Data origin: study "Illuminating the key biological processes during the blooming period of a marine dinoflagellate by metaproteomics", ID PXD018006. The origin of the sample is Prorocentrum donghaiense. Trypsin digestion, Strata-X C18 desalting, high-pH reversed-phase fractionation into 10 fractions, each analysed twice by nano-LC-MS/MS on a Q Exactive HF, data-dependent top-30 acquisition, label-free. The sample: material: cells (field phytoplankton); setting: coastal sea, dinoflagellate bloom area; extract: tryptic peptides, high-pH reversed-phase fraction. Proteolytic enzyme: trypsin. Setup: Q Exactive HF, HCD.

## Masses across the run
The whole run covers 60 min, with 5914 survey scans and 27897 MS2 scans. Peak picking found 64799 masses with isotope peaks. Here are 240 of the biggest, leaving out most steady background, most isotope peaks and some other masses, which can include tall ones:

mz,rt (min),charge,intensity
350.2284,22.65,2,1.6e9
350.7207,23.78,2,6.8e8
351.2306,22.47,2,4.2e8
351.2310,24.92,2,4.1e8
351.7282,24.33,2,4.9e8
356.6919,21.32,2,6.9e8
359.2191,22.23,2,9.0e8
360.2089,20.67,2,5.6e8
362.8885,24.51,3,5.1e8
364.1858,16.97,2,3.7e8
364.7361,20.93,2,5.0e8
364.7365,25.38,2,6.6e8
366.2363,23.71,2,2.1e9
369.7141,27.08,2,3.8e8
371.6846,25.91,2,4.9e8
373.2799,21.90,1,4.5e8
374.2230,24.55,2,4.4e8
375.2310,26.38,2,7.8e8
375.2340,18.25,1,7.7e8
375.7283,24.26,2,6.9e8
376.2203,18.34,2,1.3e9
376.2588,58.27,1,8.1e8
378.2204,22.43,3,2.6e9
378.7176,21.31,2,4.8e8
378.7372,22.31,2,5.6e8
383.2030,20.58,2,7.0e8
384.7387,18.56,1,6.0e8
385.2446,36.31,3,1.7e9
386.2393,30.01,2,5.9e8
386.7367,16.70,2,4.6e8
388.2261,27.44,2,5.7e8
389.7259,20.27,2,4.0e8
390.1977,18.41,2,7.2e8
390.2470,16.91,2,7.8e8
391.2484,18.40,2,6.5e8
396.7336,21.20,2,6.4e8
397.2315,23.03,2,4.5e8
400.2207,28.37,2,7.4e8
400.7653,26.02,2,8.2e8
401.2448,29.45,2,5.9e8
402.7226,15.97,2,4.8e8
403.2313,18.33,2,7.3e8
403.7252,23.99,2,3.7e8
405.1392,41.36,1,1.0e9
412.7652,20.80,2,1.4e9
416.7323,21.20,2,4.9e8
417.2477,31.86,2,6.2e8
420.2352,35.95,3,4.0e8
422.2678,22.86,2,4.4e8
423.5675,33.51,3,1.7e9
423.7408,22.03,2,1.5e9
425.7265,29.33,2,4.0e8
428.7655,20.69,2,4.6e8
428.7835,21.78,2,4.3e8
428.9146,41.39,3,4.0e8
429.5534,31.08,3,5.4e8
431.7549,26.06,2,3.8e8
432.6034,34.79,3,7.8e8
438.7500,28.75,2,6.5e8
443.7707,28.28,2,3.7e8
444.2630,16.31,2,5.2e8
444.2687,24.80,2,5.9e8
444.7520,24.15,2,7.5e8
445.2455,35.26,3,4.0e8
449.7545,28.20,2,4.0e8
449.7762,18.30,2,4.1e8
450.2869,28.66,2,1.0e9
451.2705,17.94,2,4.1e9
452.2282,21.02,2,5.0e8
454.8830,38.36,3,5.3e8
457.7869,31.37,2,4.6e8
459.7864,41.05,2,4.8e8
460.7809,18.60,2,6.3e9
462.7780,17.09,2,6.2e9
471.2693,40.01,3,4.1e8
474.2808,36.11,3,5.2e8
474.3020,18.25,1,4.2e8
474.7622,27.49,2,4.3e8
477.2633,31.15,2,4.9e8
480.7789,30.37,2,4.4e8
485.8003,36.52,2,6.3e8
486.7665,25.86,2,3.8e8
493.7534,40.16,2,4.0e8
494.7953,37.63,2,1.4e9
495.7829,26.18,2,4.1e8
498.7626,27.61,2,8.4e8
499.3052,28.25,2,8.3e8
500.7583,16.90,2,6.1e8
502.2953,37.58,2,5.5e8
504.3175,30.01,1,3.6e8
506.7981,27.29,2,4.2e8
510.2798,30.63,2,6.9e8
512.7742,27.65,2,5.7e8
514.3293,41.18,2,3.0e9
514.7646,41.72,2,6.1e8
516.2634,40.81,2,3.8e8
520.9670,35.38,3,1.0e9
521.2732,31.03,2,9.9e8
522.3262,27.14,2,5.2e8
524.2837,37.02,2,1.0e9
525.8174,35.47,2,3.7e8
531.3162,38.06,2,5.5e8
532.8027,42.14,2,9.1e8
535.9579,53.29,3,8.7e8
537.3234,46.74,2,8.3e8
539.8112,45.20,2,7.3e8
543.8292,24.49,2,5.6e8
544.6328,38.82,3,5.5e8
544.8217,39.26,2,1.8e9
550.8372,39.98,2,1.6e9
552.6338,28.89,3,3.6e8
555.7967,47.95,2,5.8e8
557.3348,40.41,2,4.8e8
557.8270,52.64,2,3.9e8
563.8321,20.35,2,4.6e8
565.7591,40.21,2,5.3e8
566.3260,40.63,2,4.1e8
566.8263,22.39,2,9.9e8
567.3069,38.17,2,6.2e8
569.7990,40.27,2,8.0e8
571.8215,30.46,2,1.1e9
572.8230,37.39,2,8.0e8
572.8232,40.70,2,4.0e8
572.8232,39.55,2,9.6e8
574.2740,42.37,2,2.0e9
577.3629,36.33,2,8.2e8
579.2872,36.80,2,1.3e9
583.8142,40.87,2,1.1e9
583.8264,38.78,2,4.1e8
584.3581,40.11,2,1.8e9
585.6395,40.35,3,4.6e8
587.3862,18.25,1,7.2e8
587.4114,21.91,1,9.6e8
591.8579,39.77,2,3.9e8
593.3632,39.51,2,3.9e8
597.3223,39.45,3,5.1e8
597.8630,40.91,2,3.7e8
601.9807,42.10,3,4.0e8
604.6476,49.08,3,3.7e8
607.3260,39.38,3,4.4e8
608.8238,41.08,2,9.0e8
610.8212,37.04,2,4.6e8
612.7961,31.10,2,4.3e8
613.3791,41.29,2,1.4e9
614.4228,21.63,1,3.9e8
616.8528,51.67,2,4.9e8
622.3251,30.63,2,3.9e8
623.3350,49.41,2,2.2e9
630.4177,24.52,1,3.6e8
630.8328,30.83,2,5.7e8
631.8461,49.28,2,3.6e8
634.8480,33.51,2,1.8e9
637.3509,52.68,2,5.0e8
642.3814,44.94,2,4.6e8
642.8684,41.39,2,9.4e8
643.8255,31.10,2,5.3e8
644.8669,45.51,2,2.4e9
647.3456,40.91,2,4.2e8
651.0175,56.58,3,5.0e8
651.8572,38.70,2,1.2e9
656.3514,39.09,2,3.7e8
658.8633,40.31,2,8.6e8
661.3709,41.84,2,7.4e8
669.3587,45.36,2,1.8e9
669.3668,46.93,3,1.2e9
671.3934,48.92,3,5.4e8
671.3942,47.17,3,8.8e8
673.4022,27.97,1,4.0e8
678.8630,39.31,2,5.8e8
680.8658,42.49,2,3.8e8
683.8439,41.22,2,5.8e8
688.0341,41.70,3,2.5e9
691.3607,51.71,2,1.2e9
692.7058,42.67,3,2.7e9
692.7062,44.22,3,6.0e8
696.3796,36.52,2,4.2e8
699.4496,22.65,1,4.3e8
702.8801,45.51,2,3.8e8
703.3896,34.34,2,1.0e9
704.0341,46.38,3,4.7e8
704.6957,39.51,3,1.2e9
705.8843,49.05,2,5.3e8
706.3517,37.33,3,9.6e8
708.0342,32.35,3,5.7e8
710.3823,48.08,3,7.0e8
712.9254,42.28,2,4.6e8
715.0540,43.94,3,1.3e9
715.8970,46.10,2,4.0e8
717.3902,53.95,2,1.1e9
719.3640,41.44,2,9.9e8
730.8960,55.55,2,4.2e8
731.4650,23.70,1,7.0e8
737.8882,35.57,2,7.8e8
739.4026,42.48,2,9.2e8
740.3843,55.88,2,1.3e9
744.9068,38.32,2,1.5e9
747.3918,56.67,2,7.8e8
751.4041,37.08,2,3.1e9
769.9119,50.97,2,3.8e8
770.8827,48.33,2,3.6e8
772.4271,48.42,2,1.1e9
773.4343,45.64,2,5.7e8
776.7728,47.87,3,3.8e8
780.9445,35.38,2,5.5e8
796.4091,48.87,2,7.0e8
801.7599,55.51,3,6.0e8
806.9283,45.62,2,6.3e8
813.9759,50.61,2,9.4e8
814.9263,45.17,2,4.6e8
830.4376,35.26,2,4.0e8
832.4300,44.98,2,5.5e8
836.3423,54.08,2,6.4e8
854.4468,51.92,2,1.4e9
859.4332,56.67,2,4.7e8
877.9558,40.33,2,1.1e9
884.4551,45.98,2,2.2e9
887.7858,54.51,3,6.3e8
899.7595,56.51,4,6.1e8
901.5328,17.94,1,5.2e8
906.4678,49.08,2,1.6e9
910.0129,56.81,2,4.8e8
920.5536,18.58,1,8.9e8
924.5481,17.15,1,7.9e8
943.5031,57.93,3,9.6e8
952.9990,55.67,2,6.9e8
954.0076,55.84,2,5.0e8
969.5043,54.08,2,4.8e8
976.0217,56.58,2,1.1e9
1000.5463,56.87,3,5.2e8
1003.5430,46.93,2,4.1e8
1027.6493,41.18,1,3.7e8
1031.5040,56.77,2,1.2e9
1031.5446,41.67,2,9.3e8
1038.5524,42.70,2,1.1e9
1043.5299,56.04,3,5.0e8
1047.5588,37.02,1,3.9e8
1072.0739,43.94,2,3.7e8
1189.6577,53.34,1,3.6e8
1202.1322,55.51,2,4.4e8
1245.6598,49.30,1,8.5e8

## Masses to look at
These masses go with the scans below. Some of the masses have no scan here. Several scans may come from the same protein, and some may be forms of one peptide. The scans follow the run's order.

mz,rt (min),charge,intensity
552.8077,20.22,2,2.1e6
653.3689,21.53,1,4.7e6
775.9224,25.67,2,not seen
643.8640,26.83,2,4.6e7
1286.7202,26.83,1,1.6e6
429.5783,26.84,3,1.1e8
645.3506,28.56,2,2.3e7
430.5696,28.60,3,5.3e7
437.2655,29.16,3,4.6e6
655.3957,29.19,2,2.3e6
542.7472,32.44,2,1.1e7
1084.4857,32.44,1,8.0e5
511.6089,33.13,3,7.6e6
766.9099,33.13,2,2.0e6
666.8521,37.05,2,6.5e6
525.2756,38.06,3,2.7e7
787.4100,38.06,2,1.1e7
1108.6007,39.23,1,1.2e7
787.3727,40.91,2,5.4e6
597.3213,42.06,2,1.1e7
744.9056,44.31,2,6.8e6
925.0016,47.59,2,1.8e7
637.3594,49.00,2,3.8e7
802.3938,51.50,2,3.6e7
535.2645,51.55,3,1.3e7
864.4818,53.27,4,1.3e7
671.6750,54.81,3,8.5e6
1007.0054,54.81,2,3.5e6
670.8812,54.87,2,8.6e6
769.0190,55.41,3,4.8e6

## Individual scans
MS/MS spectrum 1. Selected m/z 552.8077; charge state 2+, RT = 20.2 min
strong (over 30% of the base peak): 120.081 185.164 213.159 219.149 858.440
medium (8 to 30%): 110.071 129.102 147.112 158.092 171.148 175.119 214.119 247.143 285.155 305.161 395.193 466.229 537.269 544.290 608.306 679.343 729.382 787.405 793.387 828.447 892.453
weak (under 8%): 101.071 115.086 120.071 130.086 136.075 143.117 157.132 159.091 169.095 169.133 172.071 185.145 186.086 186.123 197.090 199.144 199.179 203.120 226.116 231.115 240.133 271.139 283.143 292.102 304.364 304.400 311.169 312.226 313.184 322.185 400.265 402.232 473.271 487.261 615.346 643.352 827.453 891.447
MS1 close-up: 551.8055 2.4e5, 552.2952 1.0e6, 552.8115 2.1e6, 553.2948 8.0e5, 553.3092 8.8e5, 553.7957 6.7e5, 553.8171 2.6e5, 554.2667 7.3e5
Interpretation: LVVNAAAAM[Oxidation]TK
Confidence: near certain
Ions assigned: [(147.112, "y1"), (395.193, "y3"), (466.229, "y4"), (537.269, "y5"), (608.306, "y6"), (679.343, "y7"), (793.387, "y8"), (892.453, "y9"), (213.159, "b2"), (312.226, "b3"), (129.102, "y1-H2O"), (130.086, "y1-NH3"), (402.232, "y4-CH4SO"), (473.271, "y5-CH4SO"), (615.346, "y7-CH4SO"), (729.382, "y8-CH4SO"), (487.261, "y10-H2O²⁺"), (185.164, "a2"), (544.290, "p-NH3²⁺"), (158.092, "internal NA-CO"), (171.148, "internal VV-CO"), (186.086, "internal NA"), (186.123, "internal VN-CO"), (199.144, "internal VV"), (214.119, "internal VN"), (285.155, "internal VNA"), (313.184, "internal VVN")]

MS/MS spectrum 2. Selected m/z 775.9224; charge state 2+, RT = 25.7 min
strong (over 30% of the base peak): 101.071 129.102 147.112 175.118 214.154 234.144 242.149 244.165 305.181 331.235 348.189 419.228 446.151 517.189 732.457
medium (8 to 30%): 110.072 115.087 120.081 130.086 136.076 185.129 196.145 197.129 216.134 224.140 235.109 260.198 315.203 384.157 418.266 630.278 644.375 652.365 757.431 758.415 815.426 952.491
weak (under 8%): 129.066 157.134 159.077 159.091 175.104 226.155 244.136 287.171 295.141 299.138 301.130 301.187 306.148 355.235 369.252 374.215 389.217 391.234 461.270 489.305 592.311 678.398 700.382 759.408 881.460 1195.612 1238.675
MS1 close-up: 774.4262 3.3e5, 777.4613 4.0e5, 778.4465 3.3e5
Interpretation: QLIDKHYYAIASK at M+1
Confidence: near certain
Ions assigned: [(147.112, "y1"), (234.144, "y2"), (305.181, "y3"), (418.266, "y4"), (489.305, "y5"), (652.365, "y6"), (815.426, "y7"), (952.491, "y8"), (1195.612, "y10"), (242.149, "b2"), (355.235, "b3"), (129.102, "y1-H2O"), (130.086, "y1-NH3"), (216.134, "y2-H2O"), (287.171, "y3-H2O"), (224.140, "b2-H2O"), (881.460, "b7-NH3"), (101.071, "a1"), (214.154, "a2"), (348.189, "internal YAI"), (419.228, "internal YAIA"), (110.072, "imm H"), (136.076, "imm Y")]

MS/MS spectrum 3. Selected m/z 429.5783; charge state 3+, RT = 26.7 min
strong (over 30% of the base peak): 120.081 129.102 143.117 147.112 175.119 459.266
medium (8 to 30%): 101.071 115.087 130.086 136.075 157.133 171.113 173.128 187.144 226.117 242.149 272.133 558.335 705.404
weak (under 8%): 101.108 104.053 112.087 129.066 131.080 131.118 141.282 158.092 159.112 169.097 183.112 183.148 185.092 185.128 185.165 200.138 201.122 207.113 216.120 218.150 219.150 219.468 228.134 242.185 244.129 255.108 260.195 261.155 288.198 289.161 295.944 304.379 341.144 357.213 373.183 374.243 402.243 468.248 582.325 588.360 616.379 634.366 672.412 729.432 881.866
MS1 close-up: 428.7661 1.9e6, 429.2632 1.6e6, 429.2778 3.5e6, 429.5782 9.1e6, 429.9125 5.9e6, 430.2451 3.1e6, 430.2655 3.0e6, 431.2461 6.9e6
Interpretation: LKDPQFVGINR
Confidence: near certain
Ions assigned: [(175.119, "y1"), (289.161, "y2"), (402.243, "y3"), (459.266, "y4"), (558.335, "y5"), (705.404, "y6"), (242.185, "b2"), (357.213, "b3"), (582.325, "b5"), (158.092, "y1-NH3"), (272.133, "y2-NH3"), (341.144, "internal DPQ"), (101.071, "imm Q"), (101.108, "imm K"), (112.087, "imm R-NH3"), (120.081, "imm F")]

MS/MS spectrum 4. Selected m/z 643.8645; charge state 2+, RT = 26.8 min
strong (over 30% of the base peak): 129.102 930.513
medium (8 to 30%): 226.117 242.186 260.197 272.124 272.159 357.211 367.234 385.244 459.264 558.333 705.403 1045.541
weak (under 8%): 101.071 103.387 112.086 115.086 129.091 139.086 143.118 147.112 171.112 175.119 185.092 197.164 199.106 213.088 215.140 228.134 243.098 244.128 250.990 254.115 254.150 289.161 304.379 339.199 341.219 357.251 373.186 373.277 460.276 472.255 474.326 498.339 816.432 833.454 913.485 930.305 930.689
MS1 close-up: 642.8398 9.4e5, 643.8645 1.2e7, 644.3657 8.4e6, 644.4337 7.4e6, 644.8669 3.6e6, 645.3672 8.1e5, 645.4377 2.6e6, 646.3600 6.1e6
Same neutral mass as scan 3, at another charge and at about the same time. The peaks in common include that scan's b2, b3, y1, y2, y4, y5 and y6.
Interpretation: LKDPQFVGINR
Confidence: near certain
Ions assigned: [(175.119, "y1"), (289.161, "y2"), (459.264, "y4"), (558.333, "y5"), (705.403, "y6"), (833.454, "y7"), (930.513, "y8"), (1045.541, "y9"), (242.186, "b2"), (357.211, "b3"), (816.432, "y7-NH3"), (913.485, "y8-NH3"), (339.199, "b3-H2O"), (143.118, "internal GI-CO"), (171.112, "internal GI"), (185.092, "internal DP-CO"), (213.088, "internal DP"), (226.117, "internal PQ"), (228.134, "internal IN"), (244.128, "internal KD"), (373.186, "internal PQF"), (472.255, "internal PQFV"), (101.071, "imm Q"), (112.086, "imm R-NH3")]

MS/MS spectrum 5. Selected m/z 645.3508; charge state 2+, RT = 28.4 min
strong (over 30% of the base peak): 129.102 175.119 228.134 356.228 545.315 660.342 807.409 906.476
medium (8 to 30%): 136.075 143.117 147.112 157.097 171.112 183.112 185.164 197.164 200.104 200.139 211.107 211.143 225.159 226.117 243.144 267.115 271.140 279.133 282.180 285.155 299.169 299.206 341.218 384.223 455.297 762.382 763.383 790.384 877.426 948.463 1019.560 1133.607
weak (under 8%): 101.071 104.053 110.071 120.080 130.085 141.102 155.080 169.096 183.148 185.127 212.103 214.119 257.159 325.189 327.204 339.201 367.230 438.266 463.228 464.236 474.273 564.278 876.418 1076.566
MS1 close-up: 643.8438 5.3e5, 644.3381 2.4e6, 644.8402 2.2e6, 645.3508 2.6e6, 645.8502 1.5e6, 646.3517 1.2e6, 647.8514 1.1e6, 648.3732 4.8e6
Interpretation: GVGGLVFDANGKR
Confidence: near certain
Ions assigned: [(175.119, "y1"), (474.273, "y4"), (545.315, "y5"), (660.342, "y6"), (807.409, "y7"), (906.476, "y8"), (1019.560, "y9"), (1133.607, "y11"), (157.097, "b2"), (214.119, "b3"), (271.140, "b4"), (384.223, "b5"), (790.384, "y7-NH3"), (129.102, "a2"), (243.144, "a4"), (356.228, "a5"), (143.117, "internal GL-CO"), (171.112, "internal GL"), (228.134, "internal GGL"), (327.204, "internal VGGL"), (120.080, "imm F")]

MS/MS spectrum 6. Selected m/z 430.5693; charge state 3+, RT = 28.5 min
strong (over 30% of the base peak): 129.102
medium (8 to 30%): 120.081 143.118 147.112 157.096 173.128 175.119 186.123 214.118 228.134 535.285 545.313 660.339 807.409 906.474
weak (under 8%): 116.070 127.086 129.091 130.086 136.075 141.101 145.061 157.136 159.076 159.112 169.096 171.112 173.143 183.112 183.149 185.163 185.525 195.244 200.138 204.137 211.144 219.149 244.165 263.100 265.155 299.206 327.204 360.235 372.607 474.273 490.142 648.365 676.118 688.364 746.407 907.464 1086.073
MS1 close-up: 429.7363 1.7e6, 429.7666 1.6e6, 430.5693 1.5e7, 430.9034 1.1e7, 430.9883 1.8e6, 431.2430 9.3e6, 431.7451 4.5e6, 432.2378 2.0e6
Same neutral mass as scan 5, in a different charge state and at about the same time. Shared peaks include scan 5's b2, b3, y1, y4, y5, y6, y7 and y8.
Interpretation: GVGGLVFDANGKR
Confidence: near certain
Ions assigned: [(175.119, "y1"), (360.235, "y3"), (474.273, "y4"), (545.313, "y5"), (660.339, "y6"), (807.409, "y7"), (906.474, "y8"), (157.096, "b2"), (214.118, "b3"), (129.102, "a2"), (186.123, "a3"), (143.118, "internal GL-CO"), (171.112, "internal GL"), (228.134, "internal GGL"), (263.100, "internal FD"), (327.204, "internal VGGL"), (120.081, "imm F")]

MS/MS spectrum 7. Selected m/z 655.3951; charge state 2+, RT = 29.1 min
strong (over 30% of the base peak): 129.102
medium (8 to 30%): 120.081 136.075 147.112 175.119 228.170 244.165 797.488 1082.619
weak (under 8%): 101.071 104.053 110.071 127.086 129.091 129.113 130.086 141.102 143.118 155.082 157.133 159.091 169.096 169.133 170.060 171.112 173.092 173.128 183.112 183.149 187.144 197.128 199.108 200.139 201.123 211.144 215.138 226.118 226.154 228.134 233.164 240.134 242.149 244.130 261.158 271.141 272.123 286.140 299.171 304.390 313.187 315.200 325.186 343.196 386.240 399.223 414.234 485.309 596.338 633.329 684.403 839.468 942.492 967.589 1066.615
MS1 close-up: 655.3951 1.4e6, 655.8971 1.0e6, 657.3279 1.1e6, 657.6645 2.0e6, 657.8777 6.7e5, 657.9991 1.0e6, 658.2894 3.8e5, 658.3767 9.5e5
Interpretation: VKDGLLAQVAAPK
Confidence: near certain
Ions assigned: [(147.112, "y1"), (244.165, "y2"), (315.200, "y3"), (386.240, "y4"), (485.309, "y5"), (684.403, "y7"), (797.488, "y8"), (967.589, "y10"), (1082.619, "y11"), (228.170, "b2"), (343.196, "b3"), (1066.615, "b11"), (129.102, "y1-H2O"), (130.086, "y1-NH3"), (226.154, "y2-H2O"), (596.338, "y6-NH3"), (211.144, "b2-NH3"), (325.186, "b3-H2O"), (240.134, "internal AAP"), (242.149, "internal VAA"), (286.140, "internal DGL"), (299.171, "internal AQV"), (313.187, "internal LAQ"), (399.223, "internal DGLL"), (414.234, "internal KDGL"), (101.071, "imm Q")]

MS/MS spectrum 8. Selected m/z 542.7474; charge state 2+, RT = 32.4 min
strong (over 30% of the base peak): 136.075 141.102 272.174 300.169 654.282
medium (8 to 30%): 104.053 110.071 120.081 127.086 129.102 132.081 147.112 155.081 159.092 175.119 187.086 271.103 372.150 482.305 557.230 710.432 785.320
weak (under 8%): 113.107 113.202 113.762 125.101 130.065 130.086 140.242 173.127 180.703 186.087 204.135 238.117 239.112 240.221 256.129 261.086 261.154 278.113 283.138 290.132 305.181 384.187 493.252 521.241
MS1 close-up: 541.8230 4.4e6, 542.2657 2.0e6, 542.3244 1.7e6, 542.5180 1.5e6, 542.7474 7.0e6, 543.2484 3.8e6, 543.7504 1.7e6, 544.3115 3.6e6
Interpretation: IWMPGQTHD
Confidence: near certain
Ions assigned: [(271.103, "y2"), (372.150, "y3"), (557.230, "y5"), (654.282, "y6"), (785.320, "y7"), (300.169, "b2"), (272.174, "a2"), (283.138, "internal PGQ"), (384.187, "internal PGQT"), (104.053, "imm M"), (110.071, "imm H"), (159.092, "imm W")]

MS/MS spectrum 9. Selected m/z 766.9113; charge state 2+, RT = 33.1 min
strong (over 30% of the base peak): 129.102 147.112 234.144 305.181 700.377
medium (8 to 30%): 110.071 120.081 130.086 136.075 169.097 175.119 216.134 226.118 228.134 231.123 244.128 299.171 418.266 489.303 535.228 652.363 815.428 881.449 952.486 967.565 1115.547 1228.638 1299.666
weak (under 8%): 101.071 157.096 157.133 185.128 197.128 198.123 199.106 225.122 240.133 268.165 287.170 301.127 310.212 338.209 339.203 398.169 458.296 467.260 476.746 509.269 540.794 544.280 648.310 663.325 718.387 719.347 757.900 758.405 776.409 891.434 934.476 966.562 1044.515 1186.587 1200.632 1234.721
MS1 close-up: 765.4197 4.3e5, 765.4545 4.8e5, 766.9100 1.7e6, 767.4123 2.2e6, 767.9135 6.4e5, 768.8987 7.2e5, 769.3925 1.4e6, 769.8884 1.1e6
Interpretation: [Gln->pyro-Glu]-QLIDKHYYAIASK
Confidence: near certain
Ions assigned: [(147.112, "y1"), (234.144, "y2"), (305.181, "y3"), (418.266, "y4"), (489.303, "y5"), (652.363, "y6"), (815.428, "y7"), (952.486, "y8"), (476.746, "y8²⁺"), (540.794, "y9²⁺"), (225.122, "b2"), (338.209, "b3"), (718.387, "b6"), (881.449, "b7"), (1044.515, "b8"), (1115.547, "b9"), (1228.638, "b10"), (1299.666, "b11"), (129.102, "y1-H2O"), (130.086, "y1-NH3"), (216.134, "y2-H2O"), (287.170, "y3-H2O"), (934.476, "y8-H2O"), (700.377, "b6-H2O"), (197.128, "a2"), (310.212, "a3"), (1200.632, "a10"), (757.900, "p-H2O²⁺"), (157.133, "internal AI-CO"), (185.128, "internal AI"), (244.128, "internal DK"), (301.127, "internal HY"), (398.169, "internal YYA"), (535.228, "internal HYYA"), (101.071, "imm Q"), (110.071, "imm H"), (136.075, "imm Y"), (758.405, "p-H2O²⁺ 13C")]

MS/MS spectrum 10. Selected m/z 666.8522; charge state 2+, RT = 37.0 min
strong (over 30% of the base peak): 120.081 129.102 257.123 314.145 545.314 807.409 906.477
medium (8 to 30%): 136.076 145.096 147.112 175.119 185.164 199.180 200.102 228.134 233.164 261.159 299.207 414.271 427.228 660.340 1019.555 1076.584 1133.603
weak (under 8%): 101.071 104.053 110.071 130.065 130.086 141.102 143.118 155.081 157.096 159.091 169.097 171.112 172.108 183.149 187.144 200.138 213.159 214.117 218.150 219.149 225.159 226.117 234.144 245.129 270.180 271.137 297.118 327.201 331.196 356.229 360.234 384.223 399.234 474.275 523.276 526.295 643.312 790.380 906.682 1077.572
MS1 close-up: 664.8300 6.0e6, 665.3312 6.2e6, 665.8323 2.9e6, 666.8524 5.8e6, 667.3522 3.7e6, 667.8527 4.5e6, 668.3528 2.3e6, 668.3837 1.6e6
Compared with scan 5, the neutral mass is about 43.00 Da heavier. Shared peaks include scan 5's y1, y4, y5, y6, y7, y8, y9 and y11. Moved by the same mass: that scan's b2 to 200.102, b3 to 257.123, b4 to 314.145, b5 to 427.228.
Interpretation: [Carbamyl]-GVGGLVFDANGKR
Confidence: very likely
Ions assigned: [(175.119, "y1"), (360.234, "y3"), (474.275, "y4"), (545.314, "y5"), (660.340, "y6"), (807.409, "y7"), (906.477, "y8"), (1019.555, "y9"), (1076.584, "y10"), (1133.603, "y11"), (200.102, "b2"), (257.123, "b3"), (314.145, "b4"), (427.228, "b5"), (526.295, "b6"), (643.312, "y6-NH3"), (790.380, "y7-NH3"), (172.108, "a2"), (399.234, "a5"), (129.102, "internal VG-CO"), (143.118, "internal GL-CO"), (157.096, "internal VG"), (171.112, "internal GL"), (185.164, "internal LV-CO"), (213.159, "internal LV"), (214.117, "internal VGG"), (228.134, "internal GGL"), (270.180, "internal GLV"), (327.201, "internal VGGL"), (120.081, "imm F")]

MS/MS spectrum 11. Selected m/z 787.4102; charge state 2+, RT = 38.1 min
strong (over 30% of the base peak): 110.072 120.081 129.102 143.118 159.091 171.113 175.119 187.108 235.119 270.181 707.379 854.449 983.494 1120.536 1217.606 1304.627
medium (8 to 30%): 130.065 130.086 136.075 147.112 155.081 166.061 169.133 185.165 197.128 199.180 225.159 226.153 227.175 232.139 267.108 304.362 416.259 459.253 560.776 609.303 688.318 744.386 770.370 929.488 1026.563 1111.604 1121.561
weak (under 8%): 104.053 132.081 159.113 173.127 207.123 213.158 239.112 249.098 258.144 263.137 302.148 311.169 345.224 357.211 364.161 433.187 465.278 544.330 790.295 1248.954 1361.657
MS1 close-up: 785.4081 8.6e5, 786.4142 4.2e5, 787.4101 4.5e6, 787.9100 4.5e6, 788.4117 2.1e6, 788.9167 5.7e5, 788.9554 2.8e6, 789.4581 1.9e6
Interpretation: GLVSPHEFYQAIGR
Confidence: near certain
Ions assigned: [(175.119, "y1"), (232.139, "y2"), (345.224, "y3"), (416.259, "y4"), (707.379, "y6"), (854.449, "y7"), (983.494, "y8"), (1120.536, "y9"), (560.776, "y9²⁺"), (1217.606, "y10"), (609.303, "y10²⁺"), (1304.627, "y11"), (171.113, "b2"), (270.181, "b3"), (357.211, "b4"), (143.118, "a2"), (159.113, "internal VS-CO"), (185.165, "internal LV-CO"), (187.108, "internal VS"), (207.123, "internal PH-CO"), (213.158, "internal LV"), (235.119, "internal PH"), (239.112, "internal HE-CO"), (249.098, "internal HE-H2O"), (267.108, "internal HE"), (364.161, "internal PHE"), (110.072, "imm H"), (120.081, "imm F"), (136.075, "imm Y")]

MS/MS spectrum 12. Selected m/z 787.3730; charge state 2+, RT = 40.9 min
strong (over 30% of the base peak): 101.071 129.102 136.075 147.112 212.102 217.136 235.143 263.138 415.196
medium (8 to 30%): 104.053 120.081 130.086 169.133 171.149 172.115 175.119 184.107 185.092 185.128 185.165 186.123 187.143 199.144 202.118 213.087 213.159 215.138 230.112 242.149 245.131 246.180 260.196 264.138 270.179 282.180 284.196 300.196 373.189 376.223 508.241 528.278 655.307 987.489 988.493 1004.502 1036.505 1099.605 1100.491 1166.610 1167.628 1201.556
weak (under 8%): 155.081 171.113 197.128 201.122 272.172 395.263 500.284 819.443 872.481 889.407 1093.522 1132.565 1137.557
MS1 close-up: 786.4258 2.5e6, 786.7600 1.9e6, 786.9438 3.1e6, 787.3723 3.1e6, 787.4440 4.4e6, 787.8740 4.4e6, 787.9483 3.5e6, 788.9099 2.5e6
Interpretation: MIQTPNSFFM[Oxidation]DVK
Confidence: near certain
Ions assigned: [(147.112, "y1"), (246.180, "y2"), (508.241, "y4"), (655.307, "y5"), (889.407, "y7"), (1201.556, "y10"), (245.131, "b2"), (373.189, "b3"), (129.102, "y1-H2O"), (130.086, "y1-NH3"), (1036.505, "y9-CH4SO"), (1137.557, "y10-CH4SO"), (217.136, "a2"), (101.071, "imm Q"), (104.053, "imm M"), (120.081, "imm F")]

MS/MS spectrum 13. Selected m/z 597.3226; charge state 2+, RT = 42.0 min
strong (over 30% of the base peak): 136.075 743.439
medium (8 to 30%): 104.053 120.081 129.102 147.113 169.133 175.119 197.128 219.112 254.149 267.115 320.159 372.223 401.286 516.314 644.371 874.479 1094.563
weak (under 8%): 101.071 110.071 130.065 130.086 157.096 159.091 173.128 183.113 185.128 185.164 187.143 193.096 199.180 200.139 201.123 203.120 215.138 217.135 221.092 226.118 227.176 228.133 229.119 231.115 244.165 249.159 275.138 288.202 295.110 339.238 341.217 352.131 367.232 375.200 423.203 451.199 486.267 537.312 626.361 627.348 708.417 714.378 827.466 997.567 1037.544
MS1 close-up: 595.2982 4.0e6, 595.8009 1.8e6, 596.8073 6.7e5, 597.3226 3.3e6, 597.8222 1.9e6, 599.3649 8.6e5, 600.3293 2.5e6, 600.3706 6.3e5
Interpretation: VGYMVQDLLR
Confidence: near certain
Ions assigned: [(175.119, "y1"), (288.202, "y2"), (401.286, "y3"), (516.314, "y4"), (644.371, "y5"), (743.439, "y6"), (372.223, "y6²⁺"), (874.479, "y7"), (1037.544, "y8"), (1094.563, "y9"), (157.096, "b2"), (320.159, "b3"), (451.199, "b4"), (626.361, "y5-H2O"), (627.348, "y5-NH3"), (129.102, "a2"), (423.203, "a4"), (193.096, "internal GY-CO"), (199.180, "internal LL-CO"), (200.139, "internal VQ-CO"), (201.123, "internal DL-CO"), (203.120, "internal MV-CO"), (221.092, "internal GY"), (227.176, "internal LL"), (228.133, "internal VQ"), (229.119, "internal DL"), (231.115, "internal MV"), (267.115, "internal YM-CO"), (295.110, "internal YM"), (352.131, "internal GYM"), (101.071, "imm Q"), (104.053, "imm M"), (136.075, "imm Y")]

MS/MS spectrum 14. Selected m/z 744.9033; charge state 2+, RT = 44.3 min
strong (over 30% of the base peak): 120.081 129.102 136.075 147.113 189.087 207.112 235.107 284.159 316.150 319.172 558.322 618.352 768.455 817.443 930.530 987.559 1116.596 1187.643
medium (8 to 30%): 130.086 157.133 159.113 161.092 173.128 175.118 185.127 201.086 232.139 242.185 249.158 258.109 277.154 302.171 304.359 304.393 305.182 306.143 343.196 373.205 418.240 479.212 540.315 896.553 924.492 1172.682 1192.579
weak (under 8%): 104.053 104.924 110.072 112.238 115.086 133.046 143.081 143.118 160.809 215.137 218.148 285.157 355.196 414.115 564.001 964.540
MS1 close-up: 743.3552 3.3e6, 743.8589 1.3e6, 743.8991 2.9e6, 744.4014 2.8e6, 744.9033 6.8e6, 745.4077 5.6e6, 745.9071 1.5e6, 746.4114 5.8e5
Interpretation: TSIAEGLAQSIVSGR
Confidence: near certain
Ions assigned: [(175.118, "y1"), (232.139, "y2"), (319.172, "y3"), (418.240, "y4"), (618.352, "y6"), (817.443, "y8"), (930.530, "y9"), (987.559, "y10"), (1116.596, "y11"), (1187.643, "y12"), (189.087, "b2"), (302.171, "b3"), (373.205, "b4"), (284.159, "b3-H2O"), (355.196, "b4-H2O"), (161.092, "a2"), (258.109, "internal AEG")]

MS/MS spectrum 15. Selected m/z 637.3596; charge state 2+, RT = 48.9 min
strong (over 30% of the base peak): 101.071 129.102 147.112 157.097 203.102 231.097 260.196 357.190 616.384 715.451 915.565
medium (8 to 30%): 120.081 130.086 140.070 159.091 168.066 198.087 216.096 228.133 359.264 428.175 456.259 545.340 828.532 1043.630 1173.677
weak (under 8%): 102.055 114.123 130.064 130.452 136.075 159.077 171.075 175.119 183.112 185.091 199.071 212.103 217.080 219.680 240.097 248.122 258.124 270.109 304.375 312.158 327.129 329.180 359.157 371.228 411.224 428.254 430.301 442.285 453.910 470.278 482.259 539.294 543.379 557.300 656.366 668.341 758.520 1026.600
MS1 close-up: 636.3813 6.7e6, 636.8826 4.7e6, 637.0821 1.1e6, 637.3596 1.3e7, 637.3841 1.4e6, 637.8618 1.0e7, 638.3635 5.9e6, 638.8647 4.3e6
Interpretation: TEQSIVAWVLK
Confidence: near certain
Ions assigned: [(147.112, "y1"), (260.196, "y2"), (359.264, "y3"), (545.340, "y4"), (616.384, "y5"), (715.451, "y6"), (828.532, "y7"), (915.565, "y8"), (1043.630, "y9"), (231.097, "b2"), (359.157, "b3"), (129.102, "y1-H2O"), (130.086, "y1-NH3"), (1026.600, "y9-NH3"), (428.175, "b4-H2O"), (203.102, "a2"), (198.087, "internal QS-H2O"), (216.096, "internal QS"), (258.124, "internal AW"), (329.180, "internal QSI"), (357.190, "internal VAW"), (371.228, "internal SIVA"), (456.259, "internal VAWV"), (470.278, "internal IVAW"), (101.071, "imm Q"), (102.055, "imm E"), (159.091, "imm W")]

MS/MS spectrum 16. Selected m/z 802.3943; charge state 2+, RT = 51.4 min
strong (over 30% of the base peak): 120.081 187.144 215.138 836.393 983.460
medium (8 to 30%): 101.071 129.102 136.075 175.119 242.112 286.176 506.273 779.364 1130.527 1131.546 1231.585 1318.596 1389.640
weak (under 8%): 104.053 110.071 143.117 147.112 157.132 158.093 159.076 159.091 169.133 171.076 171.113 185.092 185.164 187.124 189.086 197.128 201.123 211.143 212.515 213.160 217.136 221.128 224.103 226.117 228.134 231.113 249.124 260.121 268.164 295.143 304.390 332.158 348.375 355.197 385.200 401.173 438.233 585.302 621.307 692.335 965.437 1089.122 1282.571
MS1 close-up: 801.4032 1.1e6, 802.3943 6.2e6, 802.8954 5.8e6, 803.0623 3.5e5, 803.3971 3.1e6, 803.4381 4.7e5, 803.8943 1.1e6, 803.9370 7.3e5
Interpretation: TLASTFFGSADSMIR
Confidence: near certain
Ions assigned: [(175.119, "y1"), (506.273, "y4"), (621.307, "y5"), (692.335, "y6"), (779.364, "y7"), (836.393, "y8"), (983.460, "y9"), (1130.527, "y10"), (1231.585, "y11"), (1318.596, "y12"), (1389.640, "y13"), (215.138, "b2"), (286.176, "b3"), (158.093, "y1-NH3"), (965.437, "y9-H2O"), (197.128, "b2-H2O"), (268.164, "b3-H2O"), (355.197, "b4-H2O"), (187.144, "a2"), (159.076, "internal AS"), (171.076, "internal ST-H2O"), (189.086, "internal ST"), (221.128, "internal TF-CO"), (231.113, "internal TF-H2O"), (242.112, "internal AST-H2O"), (249.124, "internal TF"), (260.121, "internal AST"), (295.143, "internal FF"), (104.053, "imm M"), (120.081, "imm F")]

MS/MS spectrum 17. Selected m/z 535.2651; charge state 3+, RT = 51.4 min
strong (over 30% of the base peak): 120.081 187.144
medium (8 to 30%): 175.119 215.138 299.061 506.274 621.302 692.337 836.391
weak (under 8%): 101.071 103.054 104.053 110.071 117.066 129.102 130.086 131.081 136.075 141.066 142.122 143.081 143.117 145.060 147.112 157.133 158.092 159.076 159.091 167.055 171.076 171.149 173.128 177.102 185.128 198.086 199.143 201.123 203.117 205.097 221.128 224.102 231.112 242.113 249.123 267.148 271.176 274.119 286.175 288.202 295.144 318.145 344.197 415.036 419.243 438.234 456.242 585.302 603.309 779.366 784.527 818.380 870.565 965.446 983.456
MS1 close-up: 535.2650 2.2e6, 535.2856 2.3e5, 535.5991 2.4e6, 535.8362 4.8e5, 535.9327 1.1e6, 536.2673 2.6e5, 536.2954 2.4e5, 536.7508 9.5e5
The same neutral mass as scan 16, at another charge and at about the same time. Shared peaks include that scan's b3, y1, y4, y5, y6, y7, y8 and y9.
Interpretation: TLASTFFGSADSMIR
Confidence: near certain
Ions assigned: [(175.119, "y1"), (288.202, "y2"), (419.243, "y3"), (506.274, "y4"), (621.302, "y5"), (692.337, "y6"), (779.366, "y7"), (836.391, "y8"), (983.456, "y9"), (215.138, "b2"), (286.175, "b3"), (158.092, "y1-NH3"), (271.176, "y2-NH3"), (818.380, "y8-H2O"), (965.446, "y9-H2O"), (456.242, "b5-H2O"), (603.309, "b6-H2O"), (187.144, "a2"), (117.066, "internal GS-CO"), (131.081, "internal AS-CO"), (141.066, "internal AS-H2O"), (145.060, "internal GS"), (157.133, "internal LA-CO"), (159.076, "internal AS"), (177.102, "internal FG-CO"), (185.128, "internal LA"), (205.097, "internal FG"), (221.128, "internal TF-CO"), (231.112, "internal TF-H2O"), (249.123, "internal TF"), (267.148, "internal FF-CO"), (295.144, "internal FF"), (104.053, "imm M"), (120.081, "imm F")]

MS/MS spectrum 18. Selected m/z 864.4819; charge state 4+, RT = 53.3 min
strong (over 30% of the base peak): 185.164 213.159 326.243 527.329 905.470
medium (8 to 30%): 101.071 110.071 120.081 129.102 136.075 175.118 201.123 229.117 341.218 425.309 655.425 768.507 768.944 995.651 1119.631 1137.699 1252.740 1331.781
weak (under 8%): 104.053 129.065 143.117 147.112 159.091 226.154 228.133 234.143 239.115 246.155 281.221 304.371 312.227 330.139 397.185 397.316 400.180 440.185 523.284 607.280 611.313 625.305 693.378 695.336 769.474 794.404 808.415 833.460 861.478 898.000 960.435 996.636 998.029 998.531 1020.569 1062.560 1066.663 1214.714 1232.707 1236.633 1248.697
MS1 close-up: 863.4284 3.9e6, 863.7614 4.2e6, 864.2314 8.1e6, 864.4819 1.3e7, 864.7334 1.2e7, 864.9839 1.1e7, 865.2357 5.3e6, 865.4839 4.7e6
Interpretation: VILVIDEVHTLVGAGGSGAEGGGIDAANLLKPALAR at M+1
Confidence: near certain
Ions assigned: [(175.118, "y1"), (246.155, "y2"), (527.329, "y5"), (655.425, "y6"), (768.507, "y7"), (995.651, "y9"), (1066.663, "y10"), (1137.699, "y11"), (1252.740, "y12"), (768.944, "y16²⁺"), (833.460, "y17²⁺"), (998.029, "y22²⁺"), (213.159, "b2"), (326.243, "b3"), (425.309, "b4"), (1119.631, "b10"), (1232.707, "b11"), (1331.781, "b12"), (1214.714, "b11-H2O"), (185.164, "a2"), (397.316, "a4"), (101.071, "internal GA-CO"), (129.065, "internal GA"), (201.123, "internal ID-CO"), (226.154, "internal KP"), (228.133, "internal NL"), (229.117, "internal ID"), (239.115, "internal HT"), (341.218, "internal NLL"), (110.071, "imm H"), (998.531, "y22²⁺ 13C")]

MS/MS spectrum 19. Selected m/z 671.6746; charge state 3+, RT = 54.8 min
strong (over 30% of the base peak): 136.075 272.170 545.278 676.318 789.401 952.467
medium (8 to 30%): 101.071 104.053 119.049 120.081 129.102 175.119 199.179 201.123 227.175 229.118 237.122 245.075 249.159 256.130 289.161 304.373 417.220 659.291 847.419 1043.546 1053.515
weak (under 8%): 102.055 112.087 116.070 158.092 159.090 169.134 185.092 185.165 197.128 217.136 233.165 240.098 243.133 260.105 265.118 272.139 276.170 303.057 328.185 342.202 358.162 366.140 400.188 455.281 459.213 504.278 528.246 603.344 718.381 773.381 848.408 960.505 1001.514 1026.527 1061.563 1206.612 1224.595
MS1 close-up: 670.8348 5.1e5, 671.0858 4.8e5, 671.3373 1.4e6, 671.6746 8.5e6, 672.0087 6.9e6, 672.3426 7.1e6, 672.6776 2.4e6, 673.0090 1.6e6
Interpretation: FKDLVDELTYIMQQNR
Confidence: near certain
Ions assigned: [(175.119, "y1"), (289.161, "y2"), (417.220, "y3"), (545.278, "y4"), (676.318, "y5"), (789.401, "y6"), (952.467, "y7"), (1053.515, "y8"), (276.170, "b2"), (504.278, "b4"), (603.344, "b5"), (718.381, "b6"), (847.419, "b7"), (960.505, "b8"), (1061.563, "b9"), (158.092, "y1-NH3"), (272.139, "y2-NH3"), (400.188, "y3-NH3"), (528.246, "y4-NH3"), (659.291, "y5-NH3"), (1043.546, "b9-H2O"), (1206.612, "b10-H2O"), (201.123, "internal DL-CO"), (229.118, "internal DL"), (237.122, "internal TY-CO"), (243.133, "internal EL"), (245.075, "internal DE"), (260.105, "internal MQ"), (265.118, "internal TY"), (328.185, "internal DLV"), (358.162, "internal DEL"), (101.071, "imm Q"), (102.055, "imm E"), (104.053, "imm M"), (112.087, "imm R-NH3"), (120.081, "imm F"), (136.075, "imm Y")]

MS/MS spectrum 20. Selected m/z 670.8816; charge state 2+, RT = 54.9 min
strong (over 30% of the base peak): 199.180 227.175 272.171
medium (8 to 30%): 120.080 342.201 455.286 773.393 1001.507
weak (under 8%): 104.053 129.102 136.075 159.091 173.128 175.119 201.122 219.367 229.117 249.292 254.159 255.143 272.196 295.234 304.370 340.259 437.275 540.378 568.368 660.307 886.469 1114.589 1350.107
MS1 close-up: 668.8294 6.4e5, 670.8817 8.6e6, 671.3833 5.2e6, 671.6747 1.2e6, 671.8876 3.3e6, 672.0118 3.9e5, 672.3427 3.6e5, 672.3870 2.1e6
Interpretation: LLIDILWSDPR
Confidence: near certain
Ions assigned: [(175.119, "y1"), (272.171, "y2"), (660.307, "y5"), (773.393, "y6"), (886.469, "y7"), (1001.507, "y8"), (1114.589, "y9"), (227.175, "b2"), (340.259, "b3"), (455.286, "b4"), (568.368, "b5"), (254.159, "y2-H2O"), (255.143, "y2-NH3"), (437.275, "b4-H2O"), (199.180, "a2"), (540.378, "a5"), (201.122, "internal ID-CO"), (229.117, "internal ID"), (342.201, "internal LID"), (159.091, "imm W")]

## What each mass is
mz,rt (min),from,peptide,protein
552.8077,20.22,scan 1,LVVNAAAAM[Oxidation]TK,Protein disulfide-isomerase (A0ABN9VTN5)
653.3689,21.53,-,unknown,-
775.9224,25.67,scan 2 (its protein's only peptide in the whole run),QLIDKHYYAIASK at M+1,Nucleoside-diphosphate kinase (A0ABN9RCM9) (rests on one peptide)
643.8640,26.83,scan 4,LKDPQFVGINR,Serine/threonine-protein phosphatase (A0ABN9WG58)
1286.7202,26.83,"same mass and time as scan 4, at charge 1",LKDPQFVGINR,Serine/threonine-protein phosphatase (A0ABN9WG58)
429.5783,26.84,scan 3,LKDPQFVGINR,Serine/threonine-protein phosphatase (A0ABN9WG58)
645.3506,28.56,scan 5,GVGGLVFDANGKR,FAD-dependent oxidoreductase 2 FAD-binding domain-containing protein (A0ABN9Y4N9)
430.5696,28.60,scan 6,GVGGLVFDANGKR,FAD-dependent oxidoreductase 2 FAD-binding domain-containing protein (A0ABN9Y4N9)
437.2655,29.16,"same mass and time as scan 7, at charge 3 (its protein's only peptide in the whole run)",VKDGLLAQVAAPK,Ketoreductase domain-containing protein (A0ABN9SSN6) (rests on one peptide)
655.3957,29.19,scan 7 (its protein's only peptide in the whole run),VKDGLLAQVAAPK,Ketoreductase domain-containing protein (A0ABN9SSN6) (rests on one peptide)
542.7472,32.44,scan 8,IWMPGQTHD,Serine/threonine-protein phosphatase (A0ABN9WG58)
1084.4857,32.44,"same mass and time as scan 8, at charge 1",IWMPGQTHD,Serine/threonine-protein phosphatase (A0ABN9WG58)
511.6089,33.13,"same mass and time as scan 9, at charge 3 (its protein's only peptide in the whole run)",[Gln->pyro-Glu]-QLIDKHYYAIASK,Nucleoside-diphosphate kinase (A0ABN9RCM9) (rests on one peptide)
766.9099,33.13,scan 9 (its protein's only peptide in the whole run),[Gln->pyro-Glu]-QLIDKHYYAIASK,Nucleoside-diphosphate kinase (A0ABN9RCM9) (rests on one peptide)
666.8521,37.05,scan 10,[Carbamyl]-GVGGLVFDANGKR,FAD-dependent oxidoreductase 2 FAD-binding domain-containing protein (A0ABN9Y4N9)
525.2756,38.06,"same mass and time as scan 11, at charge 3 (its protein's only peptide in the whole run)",GLVSPHEFYQAIGR,Uncharacterized protein (A0ABN9WGU6) (rests on one peptide)
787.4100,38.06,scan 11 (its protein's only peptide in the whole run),GLVSPHEFYQAIGR,Uncharacterized protein (A0ABN9WGU6) (rests on one peptide)
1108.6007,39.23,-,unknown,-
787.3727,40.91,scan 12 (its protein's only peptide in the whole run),MIQTPNSFFM[Oxidation]DVK,40S ribosomal protein S27 (A0ABN9YC81) (rests on one peptide)
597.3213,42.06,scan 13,VGYMVQDLLR,VWFA domain-containing protein (A0ABN9VAB8)
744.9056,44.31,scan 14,TSIAEGLAQSIVSGR,Clp R domain-containing protein (A0ABN9YAV7)
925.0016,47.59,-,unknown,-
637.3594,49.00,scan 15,TEQSIVAWVLK,Protein disulfide-isomerase (A0ABN9VTN5)
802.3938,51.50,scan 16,TLASTFFGSADSMIR,a variant or close relative of Clp R domain-containing protein (A0ABN9YAV7)
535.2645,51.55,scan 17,TLASTFFGSADSMIR,a variant or close relative of Clp R domain-containing protein (A0ABN9YAV7)
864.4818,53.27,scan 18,VILVIDEVHTLVGAGGSGAEGGGIDAANLLKPALAR at M+1,Clp R domain-containing protein (A0ABN9YAV7)
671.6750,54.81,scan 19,FKDLVDELTYIMQQNR,VWFA domain-containing protein (A0ABN9VAB8)
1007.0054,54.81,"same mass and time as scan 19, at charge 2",FKDLVDELTYIMQQNR,VWFA domain-containing protein (A0ABN9VAB8)
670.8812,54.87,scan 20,LLIDILWSDPR,Serine/threonine-protein phosphatase (A0ABN9WG58)
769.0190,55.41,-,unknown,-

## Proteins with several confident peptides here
- Scans 1 and 15: 2 peptides of Protein disulfide-isomerase (PCOR1329_LOCUS60457, A0ABN9VTN5, Prorocentrum cordatum). These scans cover residues 121-131 and 314-324 of its 481 residues.
- Scans 3, 4, 8 and 20: 3 peptides of Serine/threonine-protein phosphatase (PCOR1329_LOCUS66349, A0ABN9WG58, Prorocentrum cordatum). These scans cover residues 207-217, 278-286 and 335-345 of its 705 residues.
- Scans 13 and 19: 2 peptides of VWFA domain-containing protein (PCOR1329_LOCUS55424, A0ABN9VAB8, Prorocentrum cordatum). These scans cover residues 42-51 and 325-340 of its 802 residues.
- Scans 14, 16, 17 and 18: 3 peptides of Clp R domain-containing protein (PCOR1329_LOCUS84172, A0ABN9YAV7, Prorocentrum cordatum) or of its close relatives.